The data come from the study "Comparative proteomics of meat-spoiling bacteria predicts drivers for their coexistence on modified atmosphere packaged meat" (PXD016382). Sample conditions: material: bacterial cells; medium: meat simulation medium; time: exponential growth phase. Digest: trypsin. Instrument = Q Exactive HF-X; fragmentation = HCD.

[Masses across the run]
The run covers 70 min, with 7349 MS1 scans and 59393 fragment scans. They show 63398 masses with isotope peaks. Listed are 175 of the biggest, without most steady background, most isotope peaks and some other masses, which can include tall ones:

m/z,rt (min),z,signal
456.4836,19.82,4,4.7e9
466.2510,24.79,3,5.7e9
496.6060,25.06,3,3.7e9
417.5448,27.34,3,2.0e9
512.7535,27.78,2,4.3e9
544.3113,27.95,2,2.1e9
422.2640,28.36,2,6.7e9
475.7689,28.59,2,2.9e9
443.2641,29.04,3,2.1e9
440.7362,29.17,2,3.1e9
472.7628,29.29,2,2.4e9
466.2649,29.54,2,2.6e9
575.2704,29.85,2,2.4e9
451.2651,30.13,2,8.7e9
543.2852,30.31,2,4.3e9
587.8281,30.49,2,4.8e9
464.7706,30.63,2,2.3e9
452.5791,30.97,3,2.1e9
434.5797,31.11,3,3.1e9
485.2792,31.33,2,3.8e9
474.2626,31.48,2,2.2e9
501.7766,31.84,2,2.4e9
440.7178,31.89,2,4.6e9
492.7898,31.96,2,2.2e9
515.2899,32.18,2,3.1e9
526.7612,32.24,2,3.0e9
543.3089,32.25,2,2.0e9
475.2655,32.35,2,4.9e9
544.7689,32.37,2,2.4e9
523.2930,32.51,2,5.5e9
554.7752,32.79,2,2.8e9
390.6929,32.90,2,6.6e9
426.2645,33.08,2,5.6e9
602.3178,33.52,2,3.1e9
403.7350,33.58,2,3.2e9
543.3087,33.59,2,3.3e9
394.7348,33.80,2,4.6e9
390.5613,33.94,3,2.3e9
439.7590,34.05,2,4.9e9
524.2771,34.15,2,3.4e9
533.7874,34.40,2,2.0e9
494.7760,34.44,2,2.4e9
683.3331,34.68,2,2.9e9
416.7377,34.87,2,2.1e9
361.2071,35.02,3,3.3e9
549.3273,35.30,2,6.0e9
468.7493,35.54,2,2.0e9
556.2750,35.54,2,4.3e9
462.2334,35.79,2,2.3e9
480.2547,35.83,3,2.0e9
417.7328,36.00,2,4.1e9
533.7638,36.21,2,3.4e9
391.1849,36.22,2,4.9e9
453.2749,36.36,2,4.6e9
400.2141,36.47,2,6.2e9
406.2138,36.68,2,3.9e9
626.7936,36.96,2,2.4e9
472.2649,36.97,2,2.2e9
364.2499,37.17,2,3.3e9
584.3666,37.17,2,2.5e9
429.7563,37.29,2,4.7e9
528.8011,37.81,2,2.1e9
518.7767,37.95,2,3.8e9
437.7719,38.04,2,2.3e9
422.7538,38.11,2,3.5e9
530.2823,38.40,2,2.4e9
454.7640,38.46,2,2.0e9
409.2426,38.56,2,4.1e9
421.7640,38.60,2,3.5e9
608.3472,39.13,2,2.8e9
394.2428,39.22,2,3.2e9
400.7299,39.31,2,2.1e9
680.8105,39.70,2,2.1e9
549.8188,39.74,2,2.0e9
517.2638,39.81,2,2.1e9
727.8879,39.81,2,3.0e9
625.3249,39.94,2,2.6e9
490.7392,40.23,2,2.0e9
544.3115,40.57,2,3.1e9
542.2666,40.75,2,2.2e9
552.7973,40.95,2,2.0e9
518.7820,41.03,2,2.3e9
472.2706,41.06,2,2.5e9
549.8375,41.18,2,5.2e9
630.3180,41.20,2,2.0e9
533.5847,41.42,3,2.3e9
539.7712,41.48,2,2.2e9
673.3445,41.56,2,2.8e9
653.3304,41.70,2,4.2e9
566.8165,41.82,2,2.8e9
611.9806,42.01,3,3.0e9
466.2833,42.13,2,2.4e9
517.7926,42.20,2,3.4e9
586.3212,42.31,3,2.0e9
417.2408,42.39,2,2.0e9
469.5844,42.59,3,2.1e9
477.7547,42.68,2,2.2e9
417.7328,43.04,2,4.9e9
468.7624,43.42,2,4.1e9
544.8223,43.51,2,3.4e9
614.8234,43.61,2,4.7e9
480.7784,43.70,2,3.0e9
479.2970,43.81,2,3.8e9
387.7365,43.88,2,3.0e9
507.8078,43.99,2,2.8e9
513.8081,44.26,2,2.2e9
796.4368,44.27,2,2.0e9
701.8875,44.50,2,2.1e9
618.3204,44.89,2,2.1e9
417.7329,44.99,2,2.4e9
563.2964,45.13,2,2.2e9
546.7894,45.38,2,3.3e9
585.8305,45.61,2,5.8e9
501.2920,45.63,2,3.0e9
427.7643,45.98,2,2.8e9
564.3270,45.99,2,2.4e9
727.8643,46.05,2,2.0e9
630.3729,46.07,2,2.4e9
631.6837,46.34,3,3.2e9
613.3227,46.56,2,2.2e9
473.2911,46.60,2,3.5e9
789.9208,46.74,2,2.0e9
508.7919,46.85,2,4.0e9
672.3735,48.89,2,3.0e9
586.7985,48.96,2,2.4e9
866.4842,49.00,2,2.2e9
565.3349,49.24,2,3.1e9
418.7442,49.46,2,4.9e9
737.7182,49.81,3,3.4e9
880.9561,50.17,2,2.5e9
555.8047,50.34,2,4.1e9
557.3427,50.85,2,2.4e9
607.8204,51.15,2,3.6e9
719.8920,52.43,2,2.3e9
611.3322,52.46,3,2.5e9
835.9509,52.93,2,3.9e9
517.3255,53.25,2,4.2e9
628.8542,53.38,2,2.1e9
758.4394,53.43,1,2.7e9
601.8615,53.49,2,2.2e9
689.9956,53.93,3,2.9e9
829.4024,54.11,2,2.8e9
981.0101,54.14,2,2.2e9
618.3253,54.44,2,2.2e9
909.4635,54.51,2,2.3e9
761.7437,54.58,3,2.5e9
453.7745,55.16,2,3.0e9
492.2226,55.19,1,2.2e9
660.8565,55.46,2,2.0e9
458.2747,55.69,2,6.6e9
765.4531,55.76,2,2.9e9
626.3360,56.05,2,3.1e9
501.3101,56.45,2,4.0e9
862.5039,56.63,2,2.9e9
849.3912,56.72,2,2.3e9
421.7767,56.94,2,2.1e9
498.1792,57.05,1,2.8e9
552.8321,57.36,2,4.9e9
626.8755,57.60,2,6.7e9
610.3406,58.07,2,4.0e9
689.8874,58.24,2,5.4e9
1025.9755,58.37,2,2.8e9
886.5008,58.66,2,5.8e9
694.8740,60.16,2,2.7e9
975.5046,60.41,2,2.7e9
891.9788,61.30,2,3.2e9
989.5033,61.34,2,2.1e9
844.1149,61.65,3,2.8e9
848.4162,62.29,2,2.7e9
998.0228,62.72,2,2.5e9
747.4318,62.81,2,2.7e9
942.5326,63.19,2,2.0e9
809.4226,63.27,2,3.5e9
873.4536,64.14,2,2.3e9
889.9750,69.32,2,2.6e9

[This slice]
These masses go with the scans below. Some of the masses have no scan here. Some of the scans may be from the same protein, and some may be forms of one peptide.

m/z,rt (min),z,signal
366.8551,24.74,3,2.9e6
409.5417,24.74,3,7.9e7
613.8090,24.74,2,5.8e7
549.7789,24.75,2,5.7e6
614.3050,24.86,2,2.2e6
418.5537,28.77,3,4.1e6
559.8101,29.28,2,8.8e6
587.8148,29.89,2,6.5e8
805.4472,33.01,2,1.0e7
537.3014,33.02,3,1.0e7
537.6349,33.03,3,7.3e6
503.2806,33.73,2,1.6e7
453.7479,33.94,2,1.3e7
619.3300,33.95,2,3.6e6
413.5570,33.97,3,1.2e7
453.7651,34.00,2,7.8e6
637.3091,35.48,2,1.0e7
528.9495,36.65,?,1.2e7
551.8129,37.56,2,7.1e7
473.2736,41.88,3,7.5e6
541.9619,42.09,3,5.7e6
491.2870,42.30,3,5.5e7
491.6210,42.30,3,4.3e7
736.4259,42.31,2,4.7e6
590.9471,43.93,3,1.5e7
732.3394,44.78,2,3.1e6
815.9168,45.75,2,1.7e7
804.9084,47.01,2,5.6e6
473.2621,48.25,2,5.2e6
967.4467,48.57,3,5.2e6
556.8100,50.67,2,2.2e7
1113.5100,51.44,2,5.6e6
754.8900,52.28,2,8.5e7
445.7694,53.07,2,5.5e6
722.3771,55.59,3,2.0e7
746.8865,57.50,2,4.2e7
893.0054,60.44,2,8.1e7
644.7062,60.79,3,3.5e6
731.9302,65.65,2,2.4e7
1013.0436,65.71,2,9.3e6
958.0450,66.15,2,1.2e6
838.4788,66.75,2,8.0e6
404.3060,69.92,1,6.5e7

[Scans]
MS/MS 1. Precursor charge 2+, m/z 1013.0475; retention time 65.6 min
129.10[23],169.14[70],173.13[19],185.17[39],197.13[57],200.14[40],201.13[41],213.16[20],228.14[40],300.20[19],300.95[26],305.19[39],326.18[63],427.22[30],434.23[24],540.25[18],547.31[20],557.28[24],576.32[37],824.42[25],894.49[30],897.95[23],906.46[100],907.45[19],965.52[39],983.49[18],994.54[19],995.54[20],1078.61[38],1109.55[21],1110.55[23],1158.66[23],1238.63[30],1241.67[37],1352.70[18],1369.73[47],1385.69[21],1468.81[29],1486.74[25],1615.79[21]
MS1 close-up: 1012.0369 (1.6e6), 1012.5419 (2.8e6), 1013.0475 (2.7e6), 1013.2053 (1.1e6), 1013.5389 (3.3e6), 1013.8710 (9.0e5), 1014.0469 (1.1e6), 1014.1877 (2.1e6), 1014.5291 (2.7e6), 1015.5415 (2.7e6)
Marked peaks: 894.49 = y7 | 965.52 = y8 +A | 1078.61 = y9 +L | 1241.67 = y10 +Y | 1369.73 = y11 +Q | 1468.81 = y12 +V | 228.14 = b2 +NL | 557.28 = b5 +SNQ | 129.10 = y1-18 | 1352.70 = y11-17 | 540.25 = b5-17 | 200.14 = a2
Call: NLSNQVQYLAFLQEVMK [90%]

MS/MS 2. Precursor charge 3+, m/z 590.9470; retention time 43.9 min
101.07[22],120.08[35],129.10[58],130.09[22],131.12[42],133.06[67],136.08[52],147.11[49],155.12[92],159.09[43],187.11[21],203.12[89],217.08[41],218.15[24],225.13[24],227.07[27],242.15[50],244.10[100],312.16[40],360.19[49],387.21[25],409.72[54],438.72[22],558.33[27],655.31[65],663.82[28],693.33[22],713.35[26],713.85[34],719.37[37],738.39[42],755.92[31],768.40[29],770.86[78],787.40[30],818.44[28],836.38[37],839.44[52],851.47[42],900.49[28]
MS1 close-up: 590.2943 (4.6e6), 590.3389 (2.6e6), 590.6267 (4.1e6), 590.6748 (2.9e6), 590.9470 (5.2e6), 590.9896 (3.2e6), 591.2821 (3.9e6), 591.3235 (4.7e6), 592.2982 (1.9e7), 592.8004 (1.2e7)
Marked peaks: 147.11 = y1 +K | 693.33 = y7 | 663.82 = y12(2+) | 713.35 = y13(2+) +V | 770.86 = y14(2+) +D | 836.38 = y15(2+) +M | 129.10 = y1-18 | 130.09 = y1-17 | 203.12 = a2 | 101.07 = Imm-Q | 120.08 = Imm-F | 713.85 = y13(2+) 13C
Call: VMDVQDFDKGAAESMK [90%]
Likely interfering peptide: HRPDVNVLAITYSER, charge 3, m/z 590.66; its peaks: 655.31 = y5 | 719.37 = b6 | 768.40 = y6 | 818.44 = b7 | 839.44 = y7

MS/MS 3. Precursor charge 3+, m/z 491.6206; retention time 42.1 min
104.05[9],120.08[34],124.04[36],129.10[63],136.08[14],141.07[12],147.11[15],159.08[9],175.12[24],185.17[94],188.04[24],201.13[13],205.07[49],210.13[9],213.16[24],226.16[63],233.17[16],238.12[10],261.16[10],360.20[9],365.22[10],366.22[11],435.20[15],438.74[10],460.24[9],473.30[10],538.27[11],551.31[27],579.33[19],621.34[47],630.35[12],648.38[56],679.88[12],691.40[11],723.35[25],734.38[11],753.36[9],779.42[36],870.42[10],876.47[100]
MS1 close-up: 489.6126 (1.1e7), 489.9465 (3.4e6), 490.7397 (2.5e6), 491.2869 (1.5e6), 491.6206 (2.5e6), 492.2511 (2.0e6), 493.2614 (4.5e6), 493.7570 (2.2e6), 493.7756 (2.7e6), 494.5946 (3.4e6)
Marked peaks: 175.12 = y1 +R | 538.27 = y4 +FTD | 779.42 = y6 +LQ | 876.47 = y7 +P | 438.74 = y7(2+) | 551.31 = y9(2+) +PK | 630.35 = y11(2+) +GT | 679.88 = y12(2+) +V | 213.16 = b2 +IV | 621.34 = y11-18(2+) | 185.17 = a2 | 120.08 = Imm-F
Call: IVGTPKPLQFTDR isolated at M+1 [99%]

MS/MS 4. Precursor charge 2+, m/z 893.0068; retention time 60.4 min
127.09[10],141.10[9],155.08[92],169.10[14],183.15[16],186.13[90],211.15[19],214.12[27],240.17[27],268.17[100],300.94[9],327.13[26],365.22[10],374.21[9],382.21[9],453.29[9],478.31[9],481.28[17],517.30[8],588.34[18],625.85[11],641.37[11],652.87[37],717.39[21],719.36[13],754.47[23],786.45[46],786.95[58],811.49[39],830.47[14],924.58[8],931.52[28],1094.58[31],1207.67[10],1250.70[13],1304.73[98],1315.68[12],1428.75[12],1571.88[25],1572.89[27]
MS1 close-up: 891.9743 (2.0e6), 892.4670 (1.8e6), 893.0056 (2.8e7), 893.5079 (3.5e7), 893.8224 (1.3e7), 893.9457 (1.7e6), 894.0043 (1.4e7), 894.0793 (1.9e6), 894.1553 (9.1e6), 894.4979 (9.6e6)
Marked peaks: 517.30 = y4 | 588.34 = y5 +A | 717.39 = y6 +E | 830.47 = y7 +I | 931.52 = y8 +T | 1094.58 = y9 +Y | 1207.67 = y10 +L | 1304.73 = y11 +P | 652.87 = y11(2+) | 1571.88 = y14 +PGL | 786.45 = y14(2+) | 214.12 = b2 +NV | 481.28 = b5 +PGL | 1250.70 = b12-18 | 186.13 = a2 | 453.29 = a5 | 127.09 = internal PG-28 | 155.08 = internal PG | 183.15 = internal LP-28 | 211.15 = internal LP | 268.17 = internal PGL | 365.22 = internal PGLP | 374.21 = internal PLY | 478.31 = internal PGLPL | 641.37 = internal PGLPLY | 786.95 = y14(2+) 13C | 1572.89 = y14 13C
Call: NVPGLPLYTIEALQEK [99%]

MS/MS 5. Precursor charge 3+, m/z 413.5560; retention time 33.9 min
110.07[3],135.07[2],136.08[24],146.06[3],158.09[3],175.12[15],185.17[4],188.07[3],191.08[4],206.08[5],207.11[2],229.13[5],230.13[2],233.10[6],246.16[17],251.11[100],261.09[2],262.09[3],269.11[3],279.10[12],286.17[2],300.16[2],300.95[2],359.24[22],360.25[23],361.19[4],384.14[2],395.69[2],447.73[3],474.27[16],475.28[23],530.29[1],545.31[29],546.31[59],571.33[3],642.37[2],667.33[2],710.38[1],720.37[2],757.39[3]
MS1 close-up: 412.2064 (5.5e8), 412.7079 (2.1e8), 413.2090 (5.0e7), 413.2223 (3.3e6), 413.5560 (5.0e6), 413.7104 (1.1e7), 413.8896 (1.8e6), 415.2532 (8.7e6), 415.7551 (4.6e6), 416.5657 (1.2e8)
Marked peaks: 175.12 = y1 +R | 246.16 = y2 +A | 361.19 = y3 +D | 474.27 = y4 +I | 571.33 = y5 +P | 286.17 = y5(2+) | 642.37 = y6 +A | 757.39 = y7 +D | 447.73 = y8(2+) +H | 667.33 = b6 | 158.09 = y1-17 | 229.13 = y2-17 | 185.17 = a2 | 110.07 = Imm-H
Call: VIMHDAPIDAR isolated at M+1 [99%]

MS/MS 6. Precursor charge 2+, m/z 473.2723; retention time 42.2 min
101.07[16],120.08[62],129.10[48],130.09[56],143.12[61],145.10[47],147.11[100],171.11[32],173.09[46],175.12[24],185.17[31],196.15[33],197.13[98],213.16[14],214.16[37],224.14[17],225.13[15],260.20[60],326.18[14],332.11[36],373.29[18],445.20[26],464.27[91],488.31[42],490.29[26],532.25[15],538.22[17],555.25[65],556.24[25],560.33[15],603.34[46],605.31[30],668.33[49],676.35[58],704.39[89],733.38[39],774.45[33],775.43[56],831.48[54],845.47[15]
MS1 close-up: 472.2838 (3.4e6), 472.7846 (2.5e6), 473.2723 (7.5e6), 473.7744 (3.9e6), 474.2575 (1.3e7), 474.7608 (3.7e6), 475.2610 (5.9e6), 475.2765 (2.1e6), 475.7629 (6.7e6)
Marked peaks: 147.11 = y1 +K | 260.20 = y2 +I | 373.29 = y3 +I | 488.31 = y4 +D | 603.34 = y5 +D | 704.39 = y6 +T | 129.10 = y1-18 | 130.09 = y1-17 | 224.14 = b2-18 | 225.13 = b2-17 | 326.18 = b3-17 | 555.25 = b5-18 | 668.33 = b6-18 | 101.07 = a1 | 214.16 = a2 | 464.27 = precursor-18(2+) | 332.11 = internal TDD | 445.20 = internal LTDD
Call: QLTDDIIK [99%]

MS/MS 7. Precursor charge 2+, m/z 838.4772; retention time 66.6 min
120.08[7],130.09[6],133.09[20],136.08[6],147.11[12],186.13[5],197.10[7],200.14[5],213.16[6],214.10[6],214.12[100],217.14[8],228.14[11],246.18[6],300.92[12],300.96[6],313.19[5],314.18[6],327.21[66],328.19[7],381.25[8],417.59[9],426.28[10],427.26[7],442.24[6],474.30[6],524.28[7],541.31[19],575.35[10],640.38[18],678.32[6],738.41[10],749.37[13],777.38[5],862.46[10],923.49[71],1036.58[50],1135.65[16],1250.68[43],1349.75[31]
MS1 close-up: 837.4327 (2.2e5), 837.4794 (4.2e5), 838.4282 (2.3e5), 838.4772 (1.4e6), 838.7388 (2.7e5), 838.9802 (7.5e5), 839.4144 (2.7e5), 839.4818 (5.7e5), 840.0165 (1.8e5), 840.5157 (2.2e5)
Marked peaks: 147.11 = y1 +K | 246.18 = y2 +V | 474.30 = y4 +DL | 575.35 = y5 +T | 738.41 = y6 +Y | 923.49 = y8 +GQ | 1036.58 = y9 +I | 1135.65 = y10 +V | 1250.68 = y11 +D | 1349.75 = y12 +V | 214.12 = b2 +VN | 327.21 = b3 +I | 426.28 = b4 +V | 541.31 = b5 +D | 640.38 = b6 +V | 130.09 = y1-17 | 197.10 = b2-17 | 524.28 = b5-17 | 186.13 = a2 | 200.14 = internal NI-28 | 213.16 = internal IV | 228.14 = internal NI | 314.18 = internal VDV | 328.19 = internal IVD | 427.26 = internal IVDV | 442.24 = internal NIVD | 136.08 = Imm-Y
Call: VNIVDVIGQYTDLVK [99%]

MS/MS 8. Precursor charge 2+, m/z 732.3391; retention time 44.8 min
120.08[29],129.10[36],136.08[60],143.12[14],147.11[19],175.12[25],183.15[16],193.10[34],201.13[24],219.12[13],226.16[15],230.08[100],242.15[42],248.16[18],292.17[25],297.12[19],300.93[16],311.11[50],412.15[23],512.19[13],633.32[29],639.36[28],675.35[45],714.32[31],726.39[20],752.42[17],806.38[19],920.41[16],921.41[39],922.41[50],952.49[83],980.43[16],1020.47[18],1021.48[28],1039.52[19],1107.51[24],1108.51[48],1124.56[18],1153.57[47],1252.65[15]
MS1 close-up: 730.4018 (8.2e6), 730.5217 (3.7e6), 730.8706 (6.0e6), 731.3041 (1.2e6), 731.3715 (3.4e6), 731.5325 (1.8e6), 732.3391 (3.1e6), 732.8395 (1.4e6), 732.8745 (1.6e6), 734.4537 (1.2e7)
Marked peaks: 147.11 = y1 +K | 248.16 = y2 +T | 639.36 = y5 +PFF | 726.39 = y6 +S | 952.49 = y8 +PE | 1039.52 = y9 +S | 1153.57 = y10 +N | 311.11 = b2 +YM[Oxidation] | 512.19 = b4 +NS | 129.10 = y1-18 | 120.08 = Imm-F | 136.08 = Imm-Y
Call: YM[Oxidation]NSPESPFFTK [99%]

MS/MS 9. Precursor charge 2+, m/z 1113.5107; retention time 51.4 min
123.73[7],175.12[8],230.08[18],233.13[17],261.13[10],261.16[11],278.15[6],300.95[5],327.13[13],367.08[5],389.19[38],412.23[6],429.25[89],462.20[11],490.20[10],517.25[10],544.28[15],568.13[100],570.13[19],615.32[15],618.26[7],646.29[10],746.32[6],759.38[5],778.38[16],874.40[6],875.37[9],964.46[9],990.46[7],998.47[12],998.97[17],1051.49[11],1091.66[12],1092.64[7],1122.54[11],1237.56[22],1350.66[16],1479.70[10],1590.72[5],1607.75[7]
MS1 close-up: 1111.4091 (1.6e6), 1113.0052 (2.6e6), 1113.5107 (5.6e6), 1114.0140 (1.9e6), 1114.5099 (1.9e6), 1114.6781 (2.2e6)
Marked peaks: 261.16 = y2 +NK | 429.25 = y4 +PA | 544.28 = y5 +D | 615.32 = y6 +A | 778.38 = y7 +Y | 964.46 = y8 +W | 1051.49 = y9 +S | 1122.54 = y10 +A | 1237.56 = y11 +D | 1350.66 = y12 +I | 1479.70 = y13 +E | 1607.75 = y14 +Q | 998.47 = y17(2+) +PYQ | 230.08 = b2 +DN | 327.13 = b3 +P | 490.20 = b4 +Y | 618.26 = b5 +Q | 746.32 = b6 +Q | 875.37 = b7 +E | 412.23 = y4-17 | 517.25 = y9-18(2+) | 1590.72 = y14-17 | 462.20 = a4 | 233.13 = internal PY-28 | 261.13 = internal PY | 389.19 = internal PYQ | 646.29 = internal PYQQE | 759.38 = internal PYQQEI | 998.97 = y17(2+) 13C
Call: DNPYQQEIDASWYADPANK isolated at M+1 [99%]

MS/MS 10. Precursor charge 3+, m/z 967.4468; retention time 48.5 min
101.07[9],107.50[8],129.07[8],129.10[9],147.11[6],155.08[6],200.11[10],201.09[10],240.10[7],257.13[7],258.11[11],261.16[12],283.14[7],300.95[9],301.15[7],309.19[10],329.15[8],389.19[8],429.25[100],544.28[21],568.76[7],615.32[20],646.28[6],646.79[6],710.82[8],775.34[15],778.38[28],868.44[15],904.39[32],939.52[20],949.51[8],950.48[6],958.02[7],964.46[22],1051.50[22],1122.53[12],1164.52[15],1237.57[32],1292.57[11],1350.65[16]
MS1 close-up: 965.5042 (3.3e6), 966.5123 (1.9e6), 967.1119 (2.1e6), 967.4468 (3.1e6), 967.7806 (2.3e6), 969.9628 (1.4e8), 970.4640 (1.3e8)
Marked peaks: 147.11 = y1 +K | 261.16 = y2 +N | 429.25 = y4 +PA | 544.28 = y5 +D | 615.32 = y6 +A | 778.38 = y7 +Y | 964.46 = y8 +W | 1051.50 = y9 +S | 1122.53 = y10 +A | 1237.57 = y11 +D | 1350.65 = y12 +I | 129.07 = b2 +GA | 200.11 = b3 +A | 329.15 = b4 +E | 904.39 = b9 | 1164.52 = b11 +PY | 1292.57 = b12 +Q | 646.79 = b12(2+) | 710.82 = b13(2+) +Q | 775.34 = b14(2+) +E | 129.10 = y1-18 | 101.07 = a2 | 301.15 = a4 | 201.09 = internal AE | 240.10 = internal QE-18 | 257.13 = internal QQ | 258.11 = internal QE | 283.14 = internal PAN | 389.19 = internal PYQ
Call: GAAESMKDNPYQQEIDASWYADPANK isolated at M+1 [99%]

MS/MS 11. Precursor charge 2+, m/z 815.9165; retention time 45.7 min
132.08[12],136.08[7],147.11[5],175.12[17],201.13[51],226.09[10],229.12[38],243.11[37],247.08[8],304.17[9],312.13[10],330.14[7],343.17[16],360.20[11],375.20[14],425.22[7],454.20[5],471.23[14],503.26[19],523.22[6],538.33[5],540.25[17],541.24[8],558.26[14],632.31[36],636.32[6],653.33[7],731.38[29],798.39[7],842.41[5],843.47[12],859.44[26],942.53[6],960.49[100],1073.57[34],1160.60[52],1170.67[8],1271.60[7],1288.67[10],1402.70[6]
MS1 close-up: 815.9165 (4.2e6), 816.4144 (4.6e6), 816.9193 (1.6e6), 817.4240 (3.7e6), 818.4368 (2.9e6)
Marked peaks: 175.12 = y1 +R | 304.17 = y2 +E | 375.20 = y3 +A | 503.26 = y4 +Q | 632.31 = y5 +E | 731.38 = y6 +V | 859.44 = y7 +Q | 960.49 = y8 +T | 1073.57 = y9 +I | 1160.60 = y10 +S | 1288.67 = y11 +Q | 1402.70 = y12 +N | 229.12 = b2 +DI | 343.17 = b3 +N | 471.23 = b4 +Q | 558.26 = b5 +S | 842.41 = y7-17 | 636.32 = y11-17(2+) | 454.20 = b4-17 | 540.25 = b5-18 | 541.24 = b5-17 | 653.33 = b6-18 | 201.13 = a2 | 243.11 = internal NQ | 312.13 = internal NQS-18 | 330.14 = internal NQS
Call: DINQSITQVEQAER [99%]

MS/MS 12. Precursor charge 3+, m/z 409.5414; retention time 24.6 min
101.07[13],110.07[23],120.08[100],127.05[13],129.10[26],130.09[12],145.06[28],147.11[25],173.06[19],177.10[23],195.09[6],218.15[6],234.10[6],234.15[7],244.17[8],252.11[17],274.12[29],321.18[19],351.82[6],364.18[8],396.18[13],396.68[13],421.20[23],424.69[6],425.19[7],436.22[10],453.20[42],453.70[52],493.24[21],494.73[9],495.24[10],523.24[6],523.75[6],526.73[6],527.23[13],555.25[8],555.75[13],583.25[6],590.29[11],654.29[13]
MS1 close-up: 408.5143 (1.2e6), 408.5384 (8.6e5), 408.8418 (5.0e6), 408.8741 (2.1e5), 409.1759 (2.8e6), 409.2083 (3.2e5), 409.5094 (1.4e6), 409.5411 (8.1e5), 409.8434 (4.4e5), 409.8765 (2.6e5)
Marked peaks: 147.11 = y1 +K | 218.15 = y2 +A | 436.22 = y8(2+) | 493.24 = y10(2+) +GG | 129.10 = y1-18 | 130.09 = y1-17 | 101.07 = a2 | 110.07 = Imm-H
Call: GAIGGHQDAAMAK [90%]

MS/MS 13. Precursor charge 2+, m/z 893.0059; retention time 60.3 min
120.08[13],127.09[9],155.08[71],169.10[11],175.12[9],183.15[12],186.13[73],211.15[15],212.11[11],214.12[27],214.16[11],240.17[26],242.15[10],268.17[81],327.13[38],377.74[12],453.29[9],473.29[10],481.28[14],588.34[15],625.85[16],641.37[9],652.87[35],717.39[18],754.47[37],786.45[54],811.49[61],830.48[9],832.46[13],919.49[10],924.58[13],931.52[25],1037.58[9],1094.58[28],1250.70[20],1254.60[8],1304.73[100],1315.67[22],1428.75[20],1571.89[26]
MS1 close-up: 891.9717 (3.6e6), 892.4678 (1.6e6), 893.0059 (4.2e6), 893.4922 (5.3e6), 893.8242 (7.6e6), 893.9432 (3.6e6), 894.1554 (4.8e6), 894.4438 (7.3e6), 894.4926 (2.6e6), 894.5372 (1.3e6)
Same precursor as scan 4 and at about the same time. Shared peaks include that scan's y6, y7, y8, y9, y11, y11(2+), y14 and y14(2+).
Marked peaks: 588.34 = y5 | 717.39 = y6 +E | 830.48 = y7 +I | 931.52 = y8 +T | 1094.58 = y9 +Y | 1304.73 = y11 +PL | 652.87 = y11(2+) | 1571.89 = y14 +PGL | 786.45 = y14(2+) | 214.12 = b2 +NV | 481.28 = b5 +PGL | 1250.70 = b12-18 | 186.13 = a2 | 453.29 = a5 | 127.09 = internal PG-28 | 155.08 = internal PG | 183.15 = internal LP-28 | 211.15 = internal LP | 214.16 = internal LQ-28 | 242.15 = internal LQ | 268.17 = internal PGL | 641.37 = internal PGLPLY
Call: NVPGLPLYTIEALQEK [90%]

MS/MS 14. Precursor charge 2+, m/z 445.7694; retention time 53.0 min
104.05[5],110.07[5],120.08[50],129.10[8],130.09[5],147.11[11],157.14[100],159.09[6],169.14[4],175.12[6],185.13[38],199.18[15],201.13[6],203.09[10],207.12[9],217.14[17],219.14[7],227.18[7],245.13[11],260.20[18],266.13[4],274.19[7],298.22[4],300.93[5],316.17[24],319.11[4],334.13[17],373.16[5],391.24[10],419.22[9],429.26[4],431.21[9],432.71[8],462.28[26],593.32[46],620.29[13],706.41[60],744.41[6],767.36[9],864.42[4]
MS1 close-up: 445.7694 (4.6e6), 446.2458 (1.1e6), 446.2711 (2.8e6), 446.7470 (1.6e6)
Marked peaks: 147.11 = y1 +K | 260.20 = y2 +I | 391.24 = y3 +M | 462.28 = y4 +A | 593.32 = y5 +M | 706.41 = y6 +I | 185.13 = b2 +AL | 298.22 = b3 +I | 429.26 = b4 +M | 129.10 = y1-18 | 130.09 = y1-17 | 157.14 = a2 | 199.18 = internal LI-28 | 203.09 = internal MA | 217.14 = internal IM-28 | 227.18 = internal LI | 245.13 = internal IM | 316.17 = internal IMA | 334.13 = internal MAM | 104.05 = Imm-M
Call: ALIMAMIK [99%]

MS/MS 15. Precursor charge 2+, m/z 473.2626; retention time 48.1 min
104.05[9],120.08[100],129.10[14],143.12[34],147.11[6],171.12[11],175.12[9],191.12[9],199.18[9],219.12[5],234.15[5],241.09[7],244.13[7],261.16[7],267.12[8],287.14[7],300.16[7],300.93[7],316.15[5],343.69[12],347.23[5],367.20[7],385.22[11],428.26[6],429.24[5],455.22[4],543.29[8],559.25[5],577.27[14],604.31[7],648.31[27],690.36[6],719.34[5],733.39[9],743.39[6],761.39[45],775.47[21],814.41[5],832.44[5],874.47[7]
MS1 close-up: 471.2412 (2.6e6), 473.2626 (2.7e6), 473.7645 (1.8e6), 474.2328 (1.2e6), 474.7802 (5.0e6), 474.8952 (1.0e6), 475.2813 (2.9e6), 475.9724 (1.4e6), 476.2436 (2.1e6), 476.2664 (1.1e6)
Marked peaks: 147.11 = y1 +K | 347.23 = y3 +SI | 761.39 = y7 | 874.47 = y8 +L | 300.16 = b3 +ALN[Deamidated] | 129.10 = y1-18
Call: ALN[Deamidated]ANNSIK [65%]

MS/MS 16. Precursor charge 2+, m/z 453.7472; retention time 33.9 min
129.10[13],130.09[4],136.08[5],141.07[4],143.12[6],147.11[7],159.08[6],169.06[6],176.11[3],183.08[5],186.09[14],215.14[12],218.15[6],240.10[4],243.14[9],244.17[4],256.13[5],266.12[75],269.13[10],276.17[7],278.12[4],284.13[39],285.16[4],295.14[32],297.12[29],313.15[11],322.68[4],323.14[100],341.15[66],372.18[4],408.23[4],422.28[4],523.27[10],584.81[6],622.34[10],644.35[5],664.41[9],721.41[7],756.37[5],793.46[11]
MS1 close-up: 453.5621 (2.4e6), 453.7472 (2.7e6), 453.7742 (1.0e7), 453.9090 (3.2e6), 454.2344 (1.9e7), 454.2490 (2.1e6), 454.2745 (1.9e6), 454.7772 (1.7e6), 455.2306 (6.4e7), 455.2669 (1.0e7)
Marked peaks: 523.27 = y5 | 622.34 = y6 +V | 721.41 = y7 +V | 186.09 = b2 +GQ | 285.16 = b3 +V | 169.06 = b2-17
Call: GQVVGFSGR [90%]

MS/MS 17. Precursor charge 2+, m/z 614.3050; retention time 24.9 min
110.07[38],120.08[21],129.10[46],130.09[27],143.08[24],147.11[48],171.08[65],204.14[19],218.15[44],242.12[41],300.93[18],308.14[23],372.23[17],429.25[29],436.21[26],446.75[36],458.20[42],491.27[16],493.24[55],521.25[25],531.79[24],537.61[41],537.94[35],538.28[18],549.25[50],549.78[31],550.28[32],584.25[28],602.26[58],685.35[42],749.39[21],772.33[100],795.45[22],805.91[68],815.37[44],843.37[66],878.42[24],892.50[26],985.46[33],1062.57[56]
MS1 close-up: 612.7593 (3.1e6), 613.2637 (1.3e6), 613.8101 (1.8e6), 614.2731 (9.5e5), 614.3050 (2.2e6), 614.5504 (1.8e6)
Marked peaks: 147.11 = y1 +K | 218.15 = y2 +A | 491.27 = y5 +AAM | 436.21 = y8(2+) +HQD | 985.46 = y10 +GG | 493.24 = y10(2+) | 549.78 = y11(2+) +I | 878.42 = b10 | 129.10 = y1-18 | 130.09 = y1-17 | 110.07 = Imm-H | 550.28 = y11(2+) 13C
Call: GAIGGHQDAAMAK isolated at M+1 [90%]

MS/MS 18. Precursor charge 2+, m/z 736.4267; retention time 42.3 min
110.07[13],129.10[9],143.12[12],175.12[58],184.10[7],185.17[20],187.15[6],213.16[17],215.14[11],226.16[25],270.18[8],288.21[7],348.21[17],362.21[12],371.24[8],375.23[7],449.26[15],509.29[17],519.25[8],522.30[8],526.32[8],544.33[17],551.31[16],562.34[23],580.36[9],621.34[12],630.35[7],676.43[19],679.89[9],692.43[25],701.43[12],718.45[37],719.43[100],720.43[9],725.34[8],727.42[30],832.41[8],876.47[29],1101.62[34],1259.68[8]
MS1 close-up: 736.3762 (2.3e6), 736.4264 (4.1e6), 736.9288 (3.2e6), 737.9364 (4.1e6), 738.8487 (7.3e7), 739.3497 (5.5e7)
Marked peaks: 175.12 = y1 +R | 876.47 = y7 | 1101.62 = y9 +PK | 551.31 = y9(2+) | 1259.68 = y11 +GT | 630.35 = y11(2+) | 679.89 = y12(2+) +V | 213.16 = b2 +IV | 270.18 = b3 +G | 371.24 = b4 +T | 621.34 = y11-18(2+) | 185.17 = a2 | 727.42 = precursor-18(2+)
Call: IVGTPKPLQFTDR [99%]

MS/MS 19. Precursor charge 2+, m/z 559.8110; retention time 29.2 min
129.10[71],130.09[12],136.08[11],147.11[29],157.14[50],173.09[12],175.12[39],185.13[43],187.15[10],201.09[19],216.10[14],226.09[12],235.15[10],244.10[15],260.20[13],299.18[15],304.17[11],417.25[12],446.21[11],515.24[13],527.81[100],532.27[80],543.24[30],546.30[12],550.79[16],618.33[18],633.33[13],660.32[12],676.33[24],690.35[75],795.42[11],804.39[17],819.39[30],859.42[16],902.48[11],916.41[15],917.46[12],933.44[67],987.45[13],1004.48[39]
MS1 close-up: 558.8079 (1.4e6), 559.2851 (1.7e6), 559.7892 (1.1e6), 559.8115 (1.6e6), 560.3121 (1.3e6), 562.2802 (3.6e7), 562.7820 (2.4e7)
Marked peaks: 147.11 = y1 +K | 260.20 = y2 +L | 660.32 = b5 | 859.42 = b7 +AQ | 130.09 = y1-17 | 550.79 = precursor-18(2+)
Call: RQDLM[Oxidation]AQLK [90%]

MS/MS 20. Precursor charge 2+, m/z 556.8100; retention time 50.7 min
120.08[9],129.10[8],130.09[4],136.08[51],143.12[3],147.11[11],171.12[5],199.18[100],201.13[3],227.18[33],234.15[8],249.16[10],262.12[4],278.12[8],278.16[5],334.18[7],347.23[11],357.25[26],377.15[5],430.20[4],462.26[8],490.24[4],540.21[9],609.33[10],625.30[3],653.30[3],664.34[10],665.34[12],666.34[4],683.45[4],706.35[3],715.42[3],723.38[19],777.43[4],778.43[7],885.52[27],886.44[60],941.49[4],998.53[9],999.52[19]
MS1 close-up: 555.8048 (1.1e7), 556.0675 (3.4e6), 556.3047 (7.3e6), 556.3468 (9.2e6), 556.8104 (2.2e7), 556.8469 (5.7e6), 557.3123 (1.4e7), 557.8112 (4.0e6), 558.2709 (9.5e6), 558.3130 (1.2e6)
Marked peaks: 147.11 = y1 +K | 234.15 = y2 +S | 347.23 = y3 +L | 462.26 = y4 +D | 609.33 = y5 +F | 723.38 = y6 +N | 886.44 = y7 +Y | 999.52 = y8 +L | 227.18 = b2 +IL | 129.10 = y1-18 | 130.09 = y1-17 | 706.35 = y6-17 | 199.18 = a2 | 201.13 = internal LS | 262.12 = internal NF | 278.12 = internal YN | 377.15 = internal NFD | 490.24 = internal NFDL | 540.21 = internal YNFD | 120.08 = Imm-F | 136.08 = Imm-Y
Call: ILYNFDLSK [99%]

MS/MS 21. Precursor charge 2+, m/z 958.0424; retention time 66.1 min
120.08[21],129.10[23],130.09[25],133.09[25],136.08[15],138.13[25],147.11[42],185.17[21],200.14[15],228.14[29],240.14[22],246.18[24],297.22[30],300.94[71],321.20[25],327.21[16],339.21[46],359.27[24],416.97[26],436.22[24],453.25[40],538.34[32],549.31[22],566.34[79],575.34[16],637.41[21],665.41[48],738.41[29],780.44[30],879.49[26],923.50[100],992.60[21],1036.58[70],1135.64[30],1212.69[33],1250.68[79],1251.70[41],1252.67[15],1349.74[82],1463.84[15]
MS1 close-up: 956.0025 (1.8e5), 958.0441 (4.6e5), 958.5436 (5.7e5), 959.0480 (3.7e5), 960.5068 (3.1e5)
Against scan 7, this peptide measures about 239.13 Da heavier. The peaks in common include that scan's y2, y5, y6, y8, y9, y10, y11 and y12. Moved by the same mass: scan 7's b2 to 453.25 (b4 here), b3 to 566.34 (b5 here), b4 to 665.41 (b6 here), b5 to 780.44 (b7 here), b6 to 879.49 (b8 here).
Marked peaks: 147.11 = y1 +K | 246.18 = y2 +V | 359.27 = y3 +L | 575.34 = y5 +TD | 738.41 = y6 +Y | 923.50 = y8 +GQ | 1036.58 = y9 +I | 1135.64 = y10 +V | 1250.68 = y11 +D | 1349.74 = y12 +V | 240.14 = b2 +[Gln->pyro-Glu]-QK | 339.21 = b3 +V | 453.25 = b4 +N | 566.34 = b5 +I | 665.41 = b6 +V | 780.44 = b7 +D | 879.49 = b8 +V | 992.60 = b9 +I | 129.10 = y1-18 | 130.09 = y1-17 | 321.20 = b3-18 | 436.22 = b4-17 | 549.31 = b5-17 | 538.34 = a5 | 637.41 = a6 | 200.14 = internal NI-28 | 228.14 = internal NI | 327.21 = internal VNI | 136.08 = Imm-Y
Call: [Gln->pyro-Glu]-QKVNIVDVIGQYTDLVK [99%]

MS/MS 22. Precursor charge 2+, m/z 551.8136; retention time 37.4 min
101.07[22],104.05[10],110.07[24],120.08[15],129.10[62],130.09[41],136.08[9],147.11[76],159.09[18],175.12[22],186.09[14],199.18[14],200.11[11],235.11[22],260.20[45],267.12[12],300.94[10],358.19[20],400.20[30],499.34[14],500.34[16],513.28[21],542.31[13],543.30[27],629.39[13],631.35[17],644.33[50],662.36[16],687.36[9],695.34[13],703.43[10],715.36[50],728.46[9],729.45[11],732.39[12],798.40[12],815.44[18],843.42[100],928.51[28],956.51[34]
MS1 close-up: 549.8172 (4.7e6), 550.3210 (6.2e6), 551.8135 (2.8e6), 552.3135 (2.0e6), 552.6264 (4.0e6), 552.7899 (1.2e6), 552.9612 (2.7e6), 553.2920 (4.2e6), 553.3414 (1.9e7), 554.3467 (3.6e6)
Relative to scan 19, the neutral mass is about 15.99 Da lighter. Recurring here: scan 19's y1 and y2. Shifted by that mass: scan 19's b5 to 644.33, b7 to 843.42.
Marked peaks: 147.11 = y1 +K | 260.20 = y2 +L | 703.43 = y6 | 400.20 = b3 +RQD | 513.28 = b4 +L | 644.33 = b5 +M | 715.36 = b6 +A | 358.19 = b6(2+) | 843.42 = b7 +Q | 956.51 = b8 +L | 129.10 = y1-18 | 130.09 = y1-17 | 687.36 = a6 | 928.51 = a8 | 543.30 = precursor-17(2+) | 200.11 = internal AQ | 101.07 = Imm-Q | 104.05 = Imm-M
Call: RQDLMAQLK [99%]

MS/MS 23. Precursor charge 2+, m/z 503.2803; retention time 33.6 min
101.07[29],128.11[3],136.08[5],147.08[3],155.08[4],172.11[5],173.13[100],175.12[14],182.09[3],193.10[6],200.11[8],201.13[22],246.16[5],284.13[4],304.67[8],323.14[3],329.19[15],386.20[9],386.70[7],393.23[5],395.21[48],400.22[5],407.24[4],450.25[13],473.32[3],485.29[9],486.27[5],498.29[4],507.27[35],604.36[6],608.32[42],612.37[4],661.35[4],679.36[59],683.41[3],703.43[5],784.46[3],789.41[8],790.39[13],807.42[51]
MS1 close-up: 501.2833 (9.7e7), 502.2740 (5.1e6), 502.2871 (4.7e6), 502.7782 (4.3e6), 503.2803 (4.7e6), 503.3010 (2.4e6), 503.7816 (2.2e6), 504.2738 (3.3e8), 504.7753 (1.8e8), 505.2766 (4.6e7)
Marked peaks: 473.32 = y4 | 604.36 = y5 +M | 703.43 = y6 +V | 147.08 = a2
Call: SSQVMVQVK [90%]

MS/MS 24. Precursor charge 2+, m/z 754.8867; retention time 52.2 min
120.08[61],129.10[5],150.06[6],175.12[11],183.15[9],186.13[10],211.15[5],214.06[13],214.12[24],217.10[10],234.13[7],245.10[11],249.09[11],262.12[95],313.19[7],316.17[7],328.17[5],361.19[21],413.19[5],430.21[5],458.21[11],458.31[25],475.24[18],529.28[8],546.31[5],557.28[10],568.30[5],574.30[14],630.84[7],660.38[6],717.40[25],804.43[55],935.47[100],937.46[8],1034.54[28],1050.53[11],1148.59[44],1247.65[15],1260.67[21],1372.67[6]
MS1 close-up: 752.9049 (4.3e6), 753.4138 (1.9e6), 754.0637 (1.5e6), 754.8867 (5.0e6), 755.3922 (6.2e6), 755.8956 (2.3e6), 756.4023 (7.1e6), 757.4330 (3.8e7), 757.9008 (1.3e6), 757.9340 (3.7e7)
Marked peaks: 175.12 = y1 +R | 458.31 = y4 +GII | 660.38 = y6 +SD | 717.40 = y7 +G | 804.43 = y8 +S | 935.47 = y9 +M | 1034.54 = y10 +V | 1148.59 = y11 +N | 1247.65 = y12 +V | 262.12 = b2 +FN | 361.19 = b3 +V | 475.24 = b4 +N | 574.30 = b5 +V | 245.10 = b2-17 | 458.21 = b4-17 | 557.28 = b5-17 | 234.13 = a2 | 546.31 = a5 | 186.13 = internal NV-28 | 214.12 = internal NV | 313.19 = internal VNV | 328.17 = internal NVN | 120.08 = Imm-F
Call: FNVNVMSGSDGIIR [99%]

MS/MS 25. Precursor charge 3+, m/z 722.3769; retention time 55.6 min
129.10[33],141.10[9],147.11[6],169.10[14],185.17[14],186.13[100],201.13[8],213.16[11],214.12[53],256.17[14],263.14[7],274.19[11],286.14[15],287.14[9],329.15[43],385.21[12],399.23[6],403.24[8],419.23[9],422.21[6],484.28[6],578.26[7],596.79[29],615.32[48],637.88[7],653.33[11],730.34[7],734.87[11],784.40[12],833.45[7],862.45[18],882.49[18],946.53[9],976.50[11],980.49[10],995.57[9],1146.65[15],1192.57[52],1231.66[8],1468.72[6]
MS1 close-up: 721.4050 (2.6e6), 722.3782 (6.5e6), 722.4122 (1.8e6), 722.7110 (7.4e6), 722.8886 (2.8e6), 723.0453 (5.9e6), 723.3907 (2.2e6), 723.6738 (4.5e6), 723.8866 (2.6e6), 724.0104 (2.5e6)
Marked peaks: 274.19 = y2 +VR | 403.24 = y3 +E | 615.32 = y5 +PD | 730.34 = y6 +D | 980.49 = y8 +HL | 1192.57 = y10 +PD | 596.79 = y10(2+) | 653.33 = y11(2+) +L | 1468.72 = y12 +Y | 734.87 = y12(2+) | 784.40 = y13(2+) +V | 862.45 = y15(2+) +GV | 976.50 = y17(2+) +DI | 214.12 = b2 +NV | 329.15 = b3 +D | 186.13 = a2 | 256.17 = internal GVV | 263.14 = internal VY | 286.14 = internal DIG | 385.21 = internal VDIG | 419.23 = internal GVVY | 578.26 = internal PDHLD
Call: NVDIGVVYLPDHLDPDEVR [99%]
Likely interfering peptide: LVADVLTTLQADGK, charge 2, m/z 722.42; its peaks: 147.11 = y1 | 213.16 = b2 | 399.23 = b4 | 833.45 = y8 | 946.53 = y9 | 1231.66 = y12

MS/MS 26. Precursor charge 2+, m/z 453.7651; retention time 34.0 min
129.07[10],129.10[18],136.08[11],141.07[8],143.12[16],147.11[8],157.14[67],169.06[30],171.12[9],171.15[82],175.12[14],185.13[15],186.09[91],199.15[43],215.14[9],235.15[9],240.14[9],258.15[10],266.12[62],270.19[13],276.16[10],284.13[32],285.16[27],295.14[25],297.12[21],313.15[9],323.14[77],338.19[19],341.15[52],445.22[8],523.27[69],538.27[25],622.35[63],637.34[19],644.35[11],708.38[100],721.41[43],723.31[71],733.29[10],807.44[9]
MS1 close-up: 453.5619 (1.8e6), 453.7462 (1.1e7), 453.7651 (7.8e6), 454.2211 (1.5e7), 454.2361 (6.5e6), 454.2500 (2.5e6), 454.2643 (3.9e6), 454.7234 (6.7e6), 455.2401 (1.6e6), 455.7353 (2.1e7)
Marked peaks: 175.12 = y1 +R | 338.19 = y2 +Y | 538.27 = y4 +AE | 637.34 = y5 +V | 708.38 = y6 +A | 807.44 = y7 +V | 199.15 = b2 +VV | 270.19 = b3 +A | 171.15 = a2 | 136.08 = Imm-Y
Call: VVAVAEYR [90%]

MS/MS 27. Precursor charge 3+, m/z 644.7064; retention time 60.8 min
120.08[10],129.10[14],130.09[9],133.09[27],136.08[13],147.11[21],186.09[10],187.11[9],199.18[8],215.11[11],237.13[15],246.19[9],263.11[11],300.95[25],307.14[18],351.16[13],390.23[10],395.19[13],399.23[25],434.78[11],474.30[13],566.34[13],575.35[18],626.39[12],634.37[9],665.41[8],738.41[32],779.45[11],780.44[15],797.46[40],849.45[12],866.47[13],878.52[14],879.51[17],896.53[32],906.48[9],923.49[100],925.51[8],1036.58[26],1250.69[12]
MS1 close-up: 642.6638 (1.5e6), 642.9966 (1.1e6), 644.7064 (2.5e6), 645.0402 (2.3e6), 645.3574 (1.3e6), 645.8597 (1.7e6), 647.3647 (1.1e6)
Compared with scan 21, the neutral mass is about 17.03 Da heavier. Shared peaks include scan 21's y1, y2, y5, y6, y8, y9 and y11. Moved by the same mass: that scan's b7 to 797.46, b8 to 896.53.
Marked peaks: 147.11 = y1 +K | 246.19 = y2 +V | 474.30 = y4 +DL | 575.35 = y5 +T | 738.41 = y6 +Y | 866.47 = y7 +Q | 923.49 = y8 +G | 1036.58 = y9 +I | 1250.69 = y11 +DV | 797.46 = b7 | 399.23 = b7(2+) | 896.53 = b8 +V | 129.10 = y1-18 | 130.09 = y1-17 | 849.45 = y7-17 | 120.08 = b2-18(2+) | 566.34 = b5-17 | 665.41 = b6-17 | 779.45 = b7-18 | 780.44 = b7-17 | 390.23 = b7-18(2+) | 878.52 = b8-18 | 879.51 = b8-17 | 186.09 = internal GQ | 187.11 = internal VD-28 | 215.11 = internal VD | 136.08 = Imm-Y
Call: QKVNIVDVIGQYTDLVK [99%]

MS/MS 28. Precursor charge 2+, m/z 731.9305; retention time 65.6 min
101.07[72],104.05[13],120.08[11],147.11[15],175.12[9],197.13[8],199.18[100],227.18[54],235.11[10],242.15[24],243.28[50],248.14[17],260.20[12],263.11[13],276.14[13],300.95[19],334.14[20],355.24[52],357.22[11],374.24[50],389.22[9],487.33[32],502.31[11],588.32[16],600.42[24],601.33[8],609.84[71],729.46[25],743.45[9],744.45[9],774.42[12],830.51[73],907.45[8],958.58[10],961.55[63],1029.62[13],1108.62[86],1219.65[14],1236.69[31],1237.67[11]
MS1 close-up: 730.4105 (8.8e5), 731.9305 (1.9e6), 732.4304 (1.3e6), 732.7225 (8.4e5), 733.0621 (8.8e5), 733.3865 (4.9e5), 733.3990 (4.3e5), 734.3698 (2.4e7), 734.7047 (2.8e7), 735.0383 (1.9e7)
Marked peaks: 147.11 = y1 +K | 260.20 = y2 +I | 374.24 = y3 +N | 487.33 = y4 +I | 600.42 = y5 +L | 729.46 = y6 +E | 830.51 = y7 +T | 961.55 = y8 +M | 1108.62 = y9 +F | 1236.69 = y10 +Q | 227.18 = b2 +LL | 355.24 = b3 +Q | 502.31 = b4 +F | 357.22 = y3-17 | 1219.65 = y10-17 | 609.84 = y10-18(2+) | 199.18 = a2 | 242.15 = internal LQ | 248.14 = internal QF-28 | 276.14 = internal QF | 389.22 = internal LQF | 101.07 = Imm-Q | 104.05 = Imm-M | 120.08 = Imm-F
Call: LLQFMTELINIK [99%]

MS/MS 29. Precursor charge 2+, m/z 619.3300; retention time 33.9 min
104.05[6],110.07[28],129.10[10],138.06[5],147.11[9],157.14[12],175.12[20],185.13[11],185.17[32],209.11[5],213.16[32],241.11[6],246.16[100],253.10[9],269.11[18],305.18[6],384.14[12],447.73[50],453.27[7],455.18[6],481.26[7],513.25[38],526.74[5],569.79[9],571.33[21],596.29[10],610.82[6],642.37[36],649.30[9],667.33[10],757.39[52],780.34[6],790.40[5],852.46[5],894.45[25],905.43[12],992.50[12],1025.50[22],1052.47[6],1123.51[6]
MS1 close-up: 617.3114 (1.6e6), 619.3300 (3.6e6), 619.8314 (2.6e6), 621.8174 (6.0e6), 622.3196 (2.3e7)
Marked peaks: 175.12 = y1 +R | 246.16 = y2 +A | 571.33 = y5 +PID | 642.37 = y6 +A | 757.39 = y7 +D | 894.45 = y8 +H | 447.73 = y8(2+) | 1025.50 = y9 +M | 513.25 = y9(2+) | 569.79 = y10(2+) +I | 213.16 = b2 +VI | 481.26 = b4 +MH | 596.29 = b5 +D | 667.33 = b6 +A | 992.50 = b9 +PID | 185.17 = a2 | 453.27 = a4 | 610.82 = precursor-17(2+) | 241.11 = internal MH-28 | 253.10 = internal HD | 269.11 = internal MH | 384.14 = internal MHD | 455.18 = internal MHDA | 104.05 = Imm-M | 110.07 = Imm-H
Call: VIMHDAPIDAR [99%]
Likely interfering peptide: IAM[Oxidation]DENLEGTK, charge 2, m/z 618.80; its peaks: 147.11 = y1 | 185.13 = b2 | 305.18 = y3 | 790.40 = y7 | 905.43 = y8 | 1052.47 = y9 | 1123.51 = y10

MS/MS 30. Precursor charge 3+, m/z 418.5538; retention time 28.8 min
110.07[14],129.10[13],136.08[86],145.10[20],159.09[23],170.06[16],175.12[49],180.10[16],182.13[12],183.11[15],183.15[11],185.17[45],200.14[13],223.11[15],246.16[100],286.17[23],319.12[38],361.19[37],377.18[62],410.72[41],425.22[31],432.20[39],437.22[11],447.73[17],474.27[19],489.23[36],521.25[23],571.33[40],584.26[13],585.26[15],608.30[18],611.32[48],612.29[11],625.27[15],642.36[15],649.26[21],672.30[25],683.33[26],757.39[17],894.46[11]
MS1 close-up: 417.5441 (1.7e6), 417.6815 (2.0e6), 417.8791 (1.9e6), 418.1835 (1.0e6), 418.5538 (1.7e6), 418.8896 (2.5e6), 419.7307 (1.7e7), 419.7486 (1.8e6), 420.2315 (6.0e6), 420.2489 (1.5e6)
Relative to scan 29, the neutral mass is about 15.99 Da heavier. Recurring here: scan 29's y1, y2, y5, y6, y7, y8 and y8(2+). Shifted by that mass, divided by the ion's charge: that scan's b5 to 612.29, b6 to 683.33, y9(2+) to 521.25.
Marked peaks: 175.12 = y1 +R | 246.16 = y2 +A | 361.19 = y3 +D | 474.27 = y4 +I | 571.33 = y5 +P | 286.17 = y5(2+) | 642.36 = y6 +A | 757.39 = y7 +D | 894.46 = y8 +H | 447.73 = y8(2+) | 521.25 = y9(2+) +M[Oxidation] | 612.29 = b5 | 683.33 = b6 +A | 185.17 = a2 | 110.07 = Imm-H
Call: VIM[Oxidation]HDAPIDAR [99%]

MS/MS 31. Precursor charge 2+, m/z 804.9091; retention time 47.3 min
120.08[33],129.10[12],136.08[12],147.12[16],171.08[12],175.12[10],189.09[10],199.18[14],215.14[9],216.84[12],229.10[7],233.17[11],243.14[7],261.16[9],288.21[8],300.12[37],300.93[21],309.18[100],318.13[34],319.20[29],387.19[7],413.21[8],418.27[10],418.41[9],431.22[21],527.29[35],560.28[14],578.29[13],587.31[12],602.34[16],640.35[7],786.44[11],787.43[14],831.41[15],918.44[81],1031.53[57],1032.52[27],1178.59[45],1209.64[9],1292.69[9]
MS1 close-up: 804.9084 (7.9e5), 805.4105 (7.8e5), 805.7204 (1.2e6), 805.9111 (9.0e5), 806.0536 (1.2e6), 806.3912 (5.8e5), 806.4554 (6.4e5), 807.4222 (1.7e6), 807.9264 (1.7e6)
Marked peaks: 175.12 = y1 +R | 288.21 = y2 +L | 602.34 = y5 +QGE | 831.41 = y7 +ND | 918.44 = y8 +S | 1031.53 = y9 +I | 1178.59 = y10 +F | 189.09 = b2 +TS | 318.13 = b3 +E | 431.22 = b4 +L | 578.29 = b5 +F | 171.08 = b2-18 | 300.12 = b3-18 | 413.21 = b4-18 | 560.28 = b5-18 | 215.14 = internal EL-28 | 233.17 = internal LF-28 | 243.14 = internal EL | 261.16 = internal LF | 120.08 = Imm-F
Call: TSELFISNDQGELR [99%]

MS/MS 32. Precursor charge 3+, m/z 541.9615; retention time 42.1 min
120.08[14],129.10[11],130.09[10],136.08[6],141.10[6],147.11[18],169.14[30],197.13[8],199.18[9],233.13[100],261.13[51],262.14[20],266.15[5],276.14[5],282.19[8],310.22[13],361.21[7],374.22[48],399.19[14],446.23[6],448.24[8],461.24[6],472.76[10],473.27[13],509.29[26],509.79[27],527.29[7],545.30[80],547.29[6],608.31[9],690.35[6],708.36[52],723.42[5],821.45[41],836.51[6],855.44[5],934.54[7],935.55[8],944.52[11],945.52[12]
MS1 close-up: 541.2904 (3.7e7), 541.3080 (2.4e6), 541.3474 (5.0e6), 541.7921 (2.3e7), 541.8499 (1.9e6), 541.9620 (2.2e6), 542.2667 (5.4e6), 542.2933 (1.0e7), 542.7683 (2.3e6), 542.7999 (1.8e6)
Marked peaks: none
Call: no reliable match

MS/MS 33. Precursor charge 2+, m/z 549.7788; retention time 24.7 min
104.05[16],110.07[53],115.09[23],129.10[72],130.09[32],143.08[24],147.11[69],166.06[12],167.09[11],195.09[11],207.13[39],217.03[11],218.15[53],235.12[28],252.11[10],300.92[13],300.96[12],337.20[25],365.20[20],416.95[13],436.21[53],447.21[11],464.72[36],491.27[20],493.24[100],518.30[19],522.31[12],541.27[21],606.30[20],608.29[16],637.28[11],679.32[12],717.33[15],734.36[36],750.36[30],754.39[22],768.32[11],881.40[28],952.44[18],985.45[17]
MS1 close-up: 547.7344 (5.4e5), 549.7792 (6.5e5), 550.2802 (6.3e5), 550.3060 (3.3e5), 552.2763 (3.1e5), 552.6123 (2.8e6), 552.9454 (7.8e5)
Compared with scan 12, this peptide measures about 128.06 Da lighter. The two peak together, so the shorter may have broken off the longer in the ion source. Recurring here: that scan's y1, y2, y8(2+) and y10(2+).
Marked peaks: 147.11 = y1 +K | 218.15 = y2 +A | 491.27 = y5 +AAM | 606.30 = y6 +D | 734.36 = y7 +Q | 436.21 = y8(2+) +H | 464.72 = y9(2+) +G | 985.45 = y10 +G | 493.24 = y10(2+) | 365.20 = b4 | 608.29 = b6 +QD | 679.32 = b7 +A | 750.36 = b8 +A | 881.40 = b9 +M | 952.44 = b10 +A | 129.10 = y1-18 | 130.09 = y1-17 | 717.33 = y7-17 | 337.20 = a4 | 541.27 = precursor-17(2+) | 115.09 = internal AA-28 | 143.08 = internal AA | 167.09 = internal GH-28 | 195.09 = internal GH | 252.11 = internal GGH | 104.05 = Imm-M | 110.07 = Imm-H
Call: IGGHQDAAMAK [99%]

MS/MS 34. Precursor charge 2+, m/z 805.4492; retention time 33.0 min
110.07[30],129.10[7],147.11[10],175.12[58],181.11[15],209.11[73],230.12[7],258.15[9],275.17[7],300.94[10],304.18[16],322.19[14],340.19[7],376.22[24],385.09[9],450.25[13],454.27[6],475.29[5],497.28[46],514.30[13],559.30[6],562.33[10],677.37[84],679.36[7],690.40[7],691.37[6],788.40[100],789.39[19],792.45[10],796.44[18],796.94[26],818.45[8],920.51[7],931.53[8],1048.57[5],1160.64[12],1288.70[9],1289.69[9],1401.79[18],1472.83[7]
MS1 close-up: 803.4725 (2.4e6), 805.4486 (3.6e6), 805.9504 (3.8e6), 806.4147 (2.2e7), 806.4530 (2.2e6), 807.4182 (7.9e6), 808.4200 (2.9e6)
Marked peaks: 147.11 = y1 +K | 275.17 = y2 +Q | 376.22 = y3 +T | 475.29 = y4 +V | 562.33 = y5 +S | 818.45 = y7 +QQ | 931.53 = y8 +L | 1160.64 = y10 +TQ | 1288.70 = y11 +Q | 1401.79 = y12 +L | 1472.83 = y13 +A | 209.11 = b2 +HA | 322.19 = b3 +L | 450.25 = b4 +Q | 679.36 = b6 +TQ | 792.45 = b7 +L | 920.51 = b8 +Q | 1048.57 = b9 +Q | 129.10 = y1-18 | 258.15 = y2-17 | 304.18 = b3-18 | 559.30 = b10-18(2+) | 181.11 = a2 | 796.44 = precursor-18(2+) | 796.94 = precursor-17(2+) | 230.12 = internal QT | 110.07 = Imm-H
Call: HALQTQLQQSVTQK [99%]

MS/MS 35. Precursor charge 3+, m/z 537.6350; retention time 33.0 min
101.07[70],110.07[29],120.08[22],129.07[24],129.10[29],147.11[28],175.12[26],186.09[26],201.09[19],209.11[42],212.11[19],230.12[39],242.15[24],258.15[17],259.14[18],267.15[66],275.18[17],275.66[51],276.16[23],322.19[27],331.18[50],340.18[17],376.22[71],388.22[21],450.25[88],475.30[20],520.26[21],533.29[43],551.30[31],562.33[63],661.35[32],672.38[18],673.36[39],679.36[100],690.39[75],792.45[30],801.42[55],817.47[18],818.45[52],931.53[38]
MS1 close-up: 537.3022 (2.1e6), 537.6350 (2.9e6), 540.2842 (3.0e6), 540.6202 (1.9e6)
Marked peaks: 147.11 = y1 +K | 275.18 = y2 +Q | 376.22 = y3 +T | 475.30 = y4 +V | 562.33 = y5 +S | 690.39 = y6 +Q | 818.45 = y7 +Q | 931.53 = y8 +L | 209.11 = b2 +HA | 322.19 = b3 +L | 450.25 = b4 +Q | 551.30 = b5 +T | 679.36 = b6 +Q | 340.18 = b6(2+) | 792.45 = b7 +L | 129.10 = y1-18 | 258.15 = y2-17 | 672.38 = y6-18 | 673.36 = y6-17 | 801.42 = y7-17 | 533.29 = b5-18 | 267.15 = b5-18(2+) | 661.35 = b6-18 | 331.18 = b6-18(2+) | 212.11 = internal QT-18 | 230.12 = internal QT | 242.15 = internal LQ | 101.07 = Imm-Q | 110.07 = Imm-H
Call: HALQTQLQQSVTQK isolated at M+1 [99%]

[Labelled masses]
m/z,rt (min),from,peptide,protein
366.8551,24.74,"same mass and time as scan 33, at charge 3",IGGHQDAAMAK,Citrate lyase alpha chain (A0ABP2B9P1)
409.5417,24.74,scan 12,GAIGGHQDAAMAK,Citrate lyase alpha chain (A0ABP2B9P1)
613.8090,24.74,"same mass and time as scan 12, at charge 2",GAIGGHQDAAMAK,Citrate lyase alpha chain (A0ABP2B9P1)
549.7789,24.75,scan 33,IGGHQDAAMAK,Citrate lyase alpha chain (A0ABP2B9P1)
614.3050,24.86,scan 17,GAIGGHQDAAMAK isolated at M+1,Citrate lyase alpha chain (A0ABP2B9P1)
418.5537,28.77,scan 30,VIM[Oxidation]HDAPIDAR,dnaG
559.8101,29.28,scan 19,RQDLM[Oxidation]AQLK,Citrate lyase alpha chain (A0ABP2B9P1)
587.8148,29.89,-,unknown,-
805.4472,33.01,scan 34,HALQTQLQQSVTQK,dnaG
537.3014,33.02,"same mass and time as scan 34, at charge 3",HALQTQLQQSVTQK,dnaG
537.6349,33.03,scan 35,HALQTQLQQSVTQK isolated at M+1,dnaG
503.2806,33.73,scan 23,SSQVMVQVK,dnaG
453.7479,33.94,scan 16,GQVVGFSGR,dnaG
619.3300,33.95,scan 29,VIMHDAPIDAR,dnaG
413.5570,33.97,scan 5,VIMHDAPIDAR isolated at M+1,dnaG
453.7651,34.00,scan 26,VVAVAEYR,Citrate lyase alpha chain (A0ABP2B9P1)
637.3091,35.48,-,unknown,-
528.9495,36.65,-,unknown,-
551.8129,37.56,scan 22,RQDLMAQLK,Citrate lyase alpha chain (A0ABP2B9P1)
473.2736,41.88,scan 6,QLTDDIIK,dnaG
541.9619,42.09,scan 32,unknown,-
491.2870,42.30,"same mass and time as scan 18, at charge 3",IVGTPKPLQFTDR,Citrate lyase alpha chain (A0ABP2B9P1)
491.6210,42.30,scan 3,IVGTPKPLQFTDR isolated at M+1,Citrate lyase alpha chain (A0ABP2B9P1)
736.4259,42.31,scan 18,IVGTPKPLQFTDR,Citrate lyase alpha chain (A0ABP2B9P1)
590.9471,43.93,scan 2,VMDVQDFDKGAAESMK,Citrate lyase alpha chain (A0ABP2B9P1)
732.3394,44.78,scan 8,YM[Oxidation]NSPESPFFTK,dnaG
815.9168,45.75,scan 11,DINQSITQVEQAER,dnaG
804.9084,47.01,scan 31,TSELFISNDQGELR,dnaG
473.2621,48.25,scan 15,ALN[Deamidated]ANNSIK (uncertain),"dnaG, if the peptide is right"
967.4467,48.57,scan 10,GAAESMKDNPYQQEIDASWYADPANK isolated at M+1,Citrate lyase alpha chain (A0ABP2B9P1)
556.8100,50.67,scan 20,ILYNFDLSK,dnaG
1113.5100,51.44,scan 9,DNPYQQEIDASWYADPANK isolated at M+1,Citrate lyase alpha chain (A0ABP2B9P1)
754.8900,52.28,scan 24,FNVNVMSGSDGIIR,Citrate lyase alpha chain (A0ABP2B9P1)
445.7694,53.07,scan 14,ALIMAMIK,dnaG
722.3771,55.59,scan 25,NVDIGVVYLPDHLDPDEVR,dnaG
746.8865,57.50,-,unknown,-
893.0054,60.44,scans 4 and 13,NVPGLPLYTIEALQEK,Citrate lyase alpha chain (A0ABP2B9P1)
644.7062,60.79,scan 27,QKVNIVDVIGQYTDLVK,dnaG
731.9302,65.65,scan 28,LLQFMTELINIK,dnaG
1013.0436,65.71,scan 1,NLSNQVQYLAFLQEVMK,dnaG
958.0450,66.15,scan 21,[Gln->pyro-Glu]-QKVNIVDVIGQYTDLVK,dnaG
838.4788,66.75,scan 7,VNIVDVIGQYTDLVK,dnaG
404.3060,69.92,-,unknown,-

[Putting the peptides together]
- Scans 1, 5, 6, 7, 8, 11, 14, 16, 20, 21, 23, 25, 27, 28, 29, 30, 31, 34 and 35: 15 peptides of DNA primase (dnaG, A0ABM9VA24). These scans cover residues 15-31, 149-156, 185-198, 214-222, 232-243, 246-254, 333-351, 383-399, 425-438, 467-497, 568-578 and 598-609 of its 615 residues. Scan 15 may belong here too.
- Scans 2, 3, 4, 9, 10, 12, 13, 17, 18, 19, 22, 24, 26 and 33: 10 peptides of Citrate lyase alpha chain (C122C_1672, A0ABP2B9P1). These scans cover residues 325-359, 380-406, 451-475 and 479-499 of its 511 residues.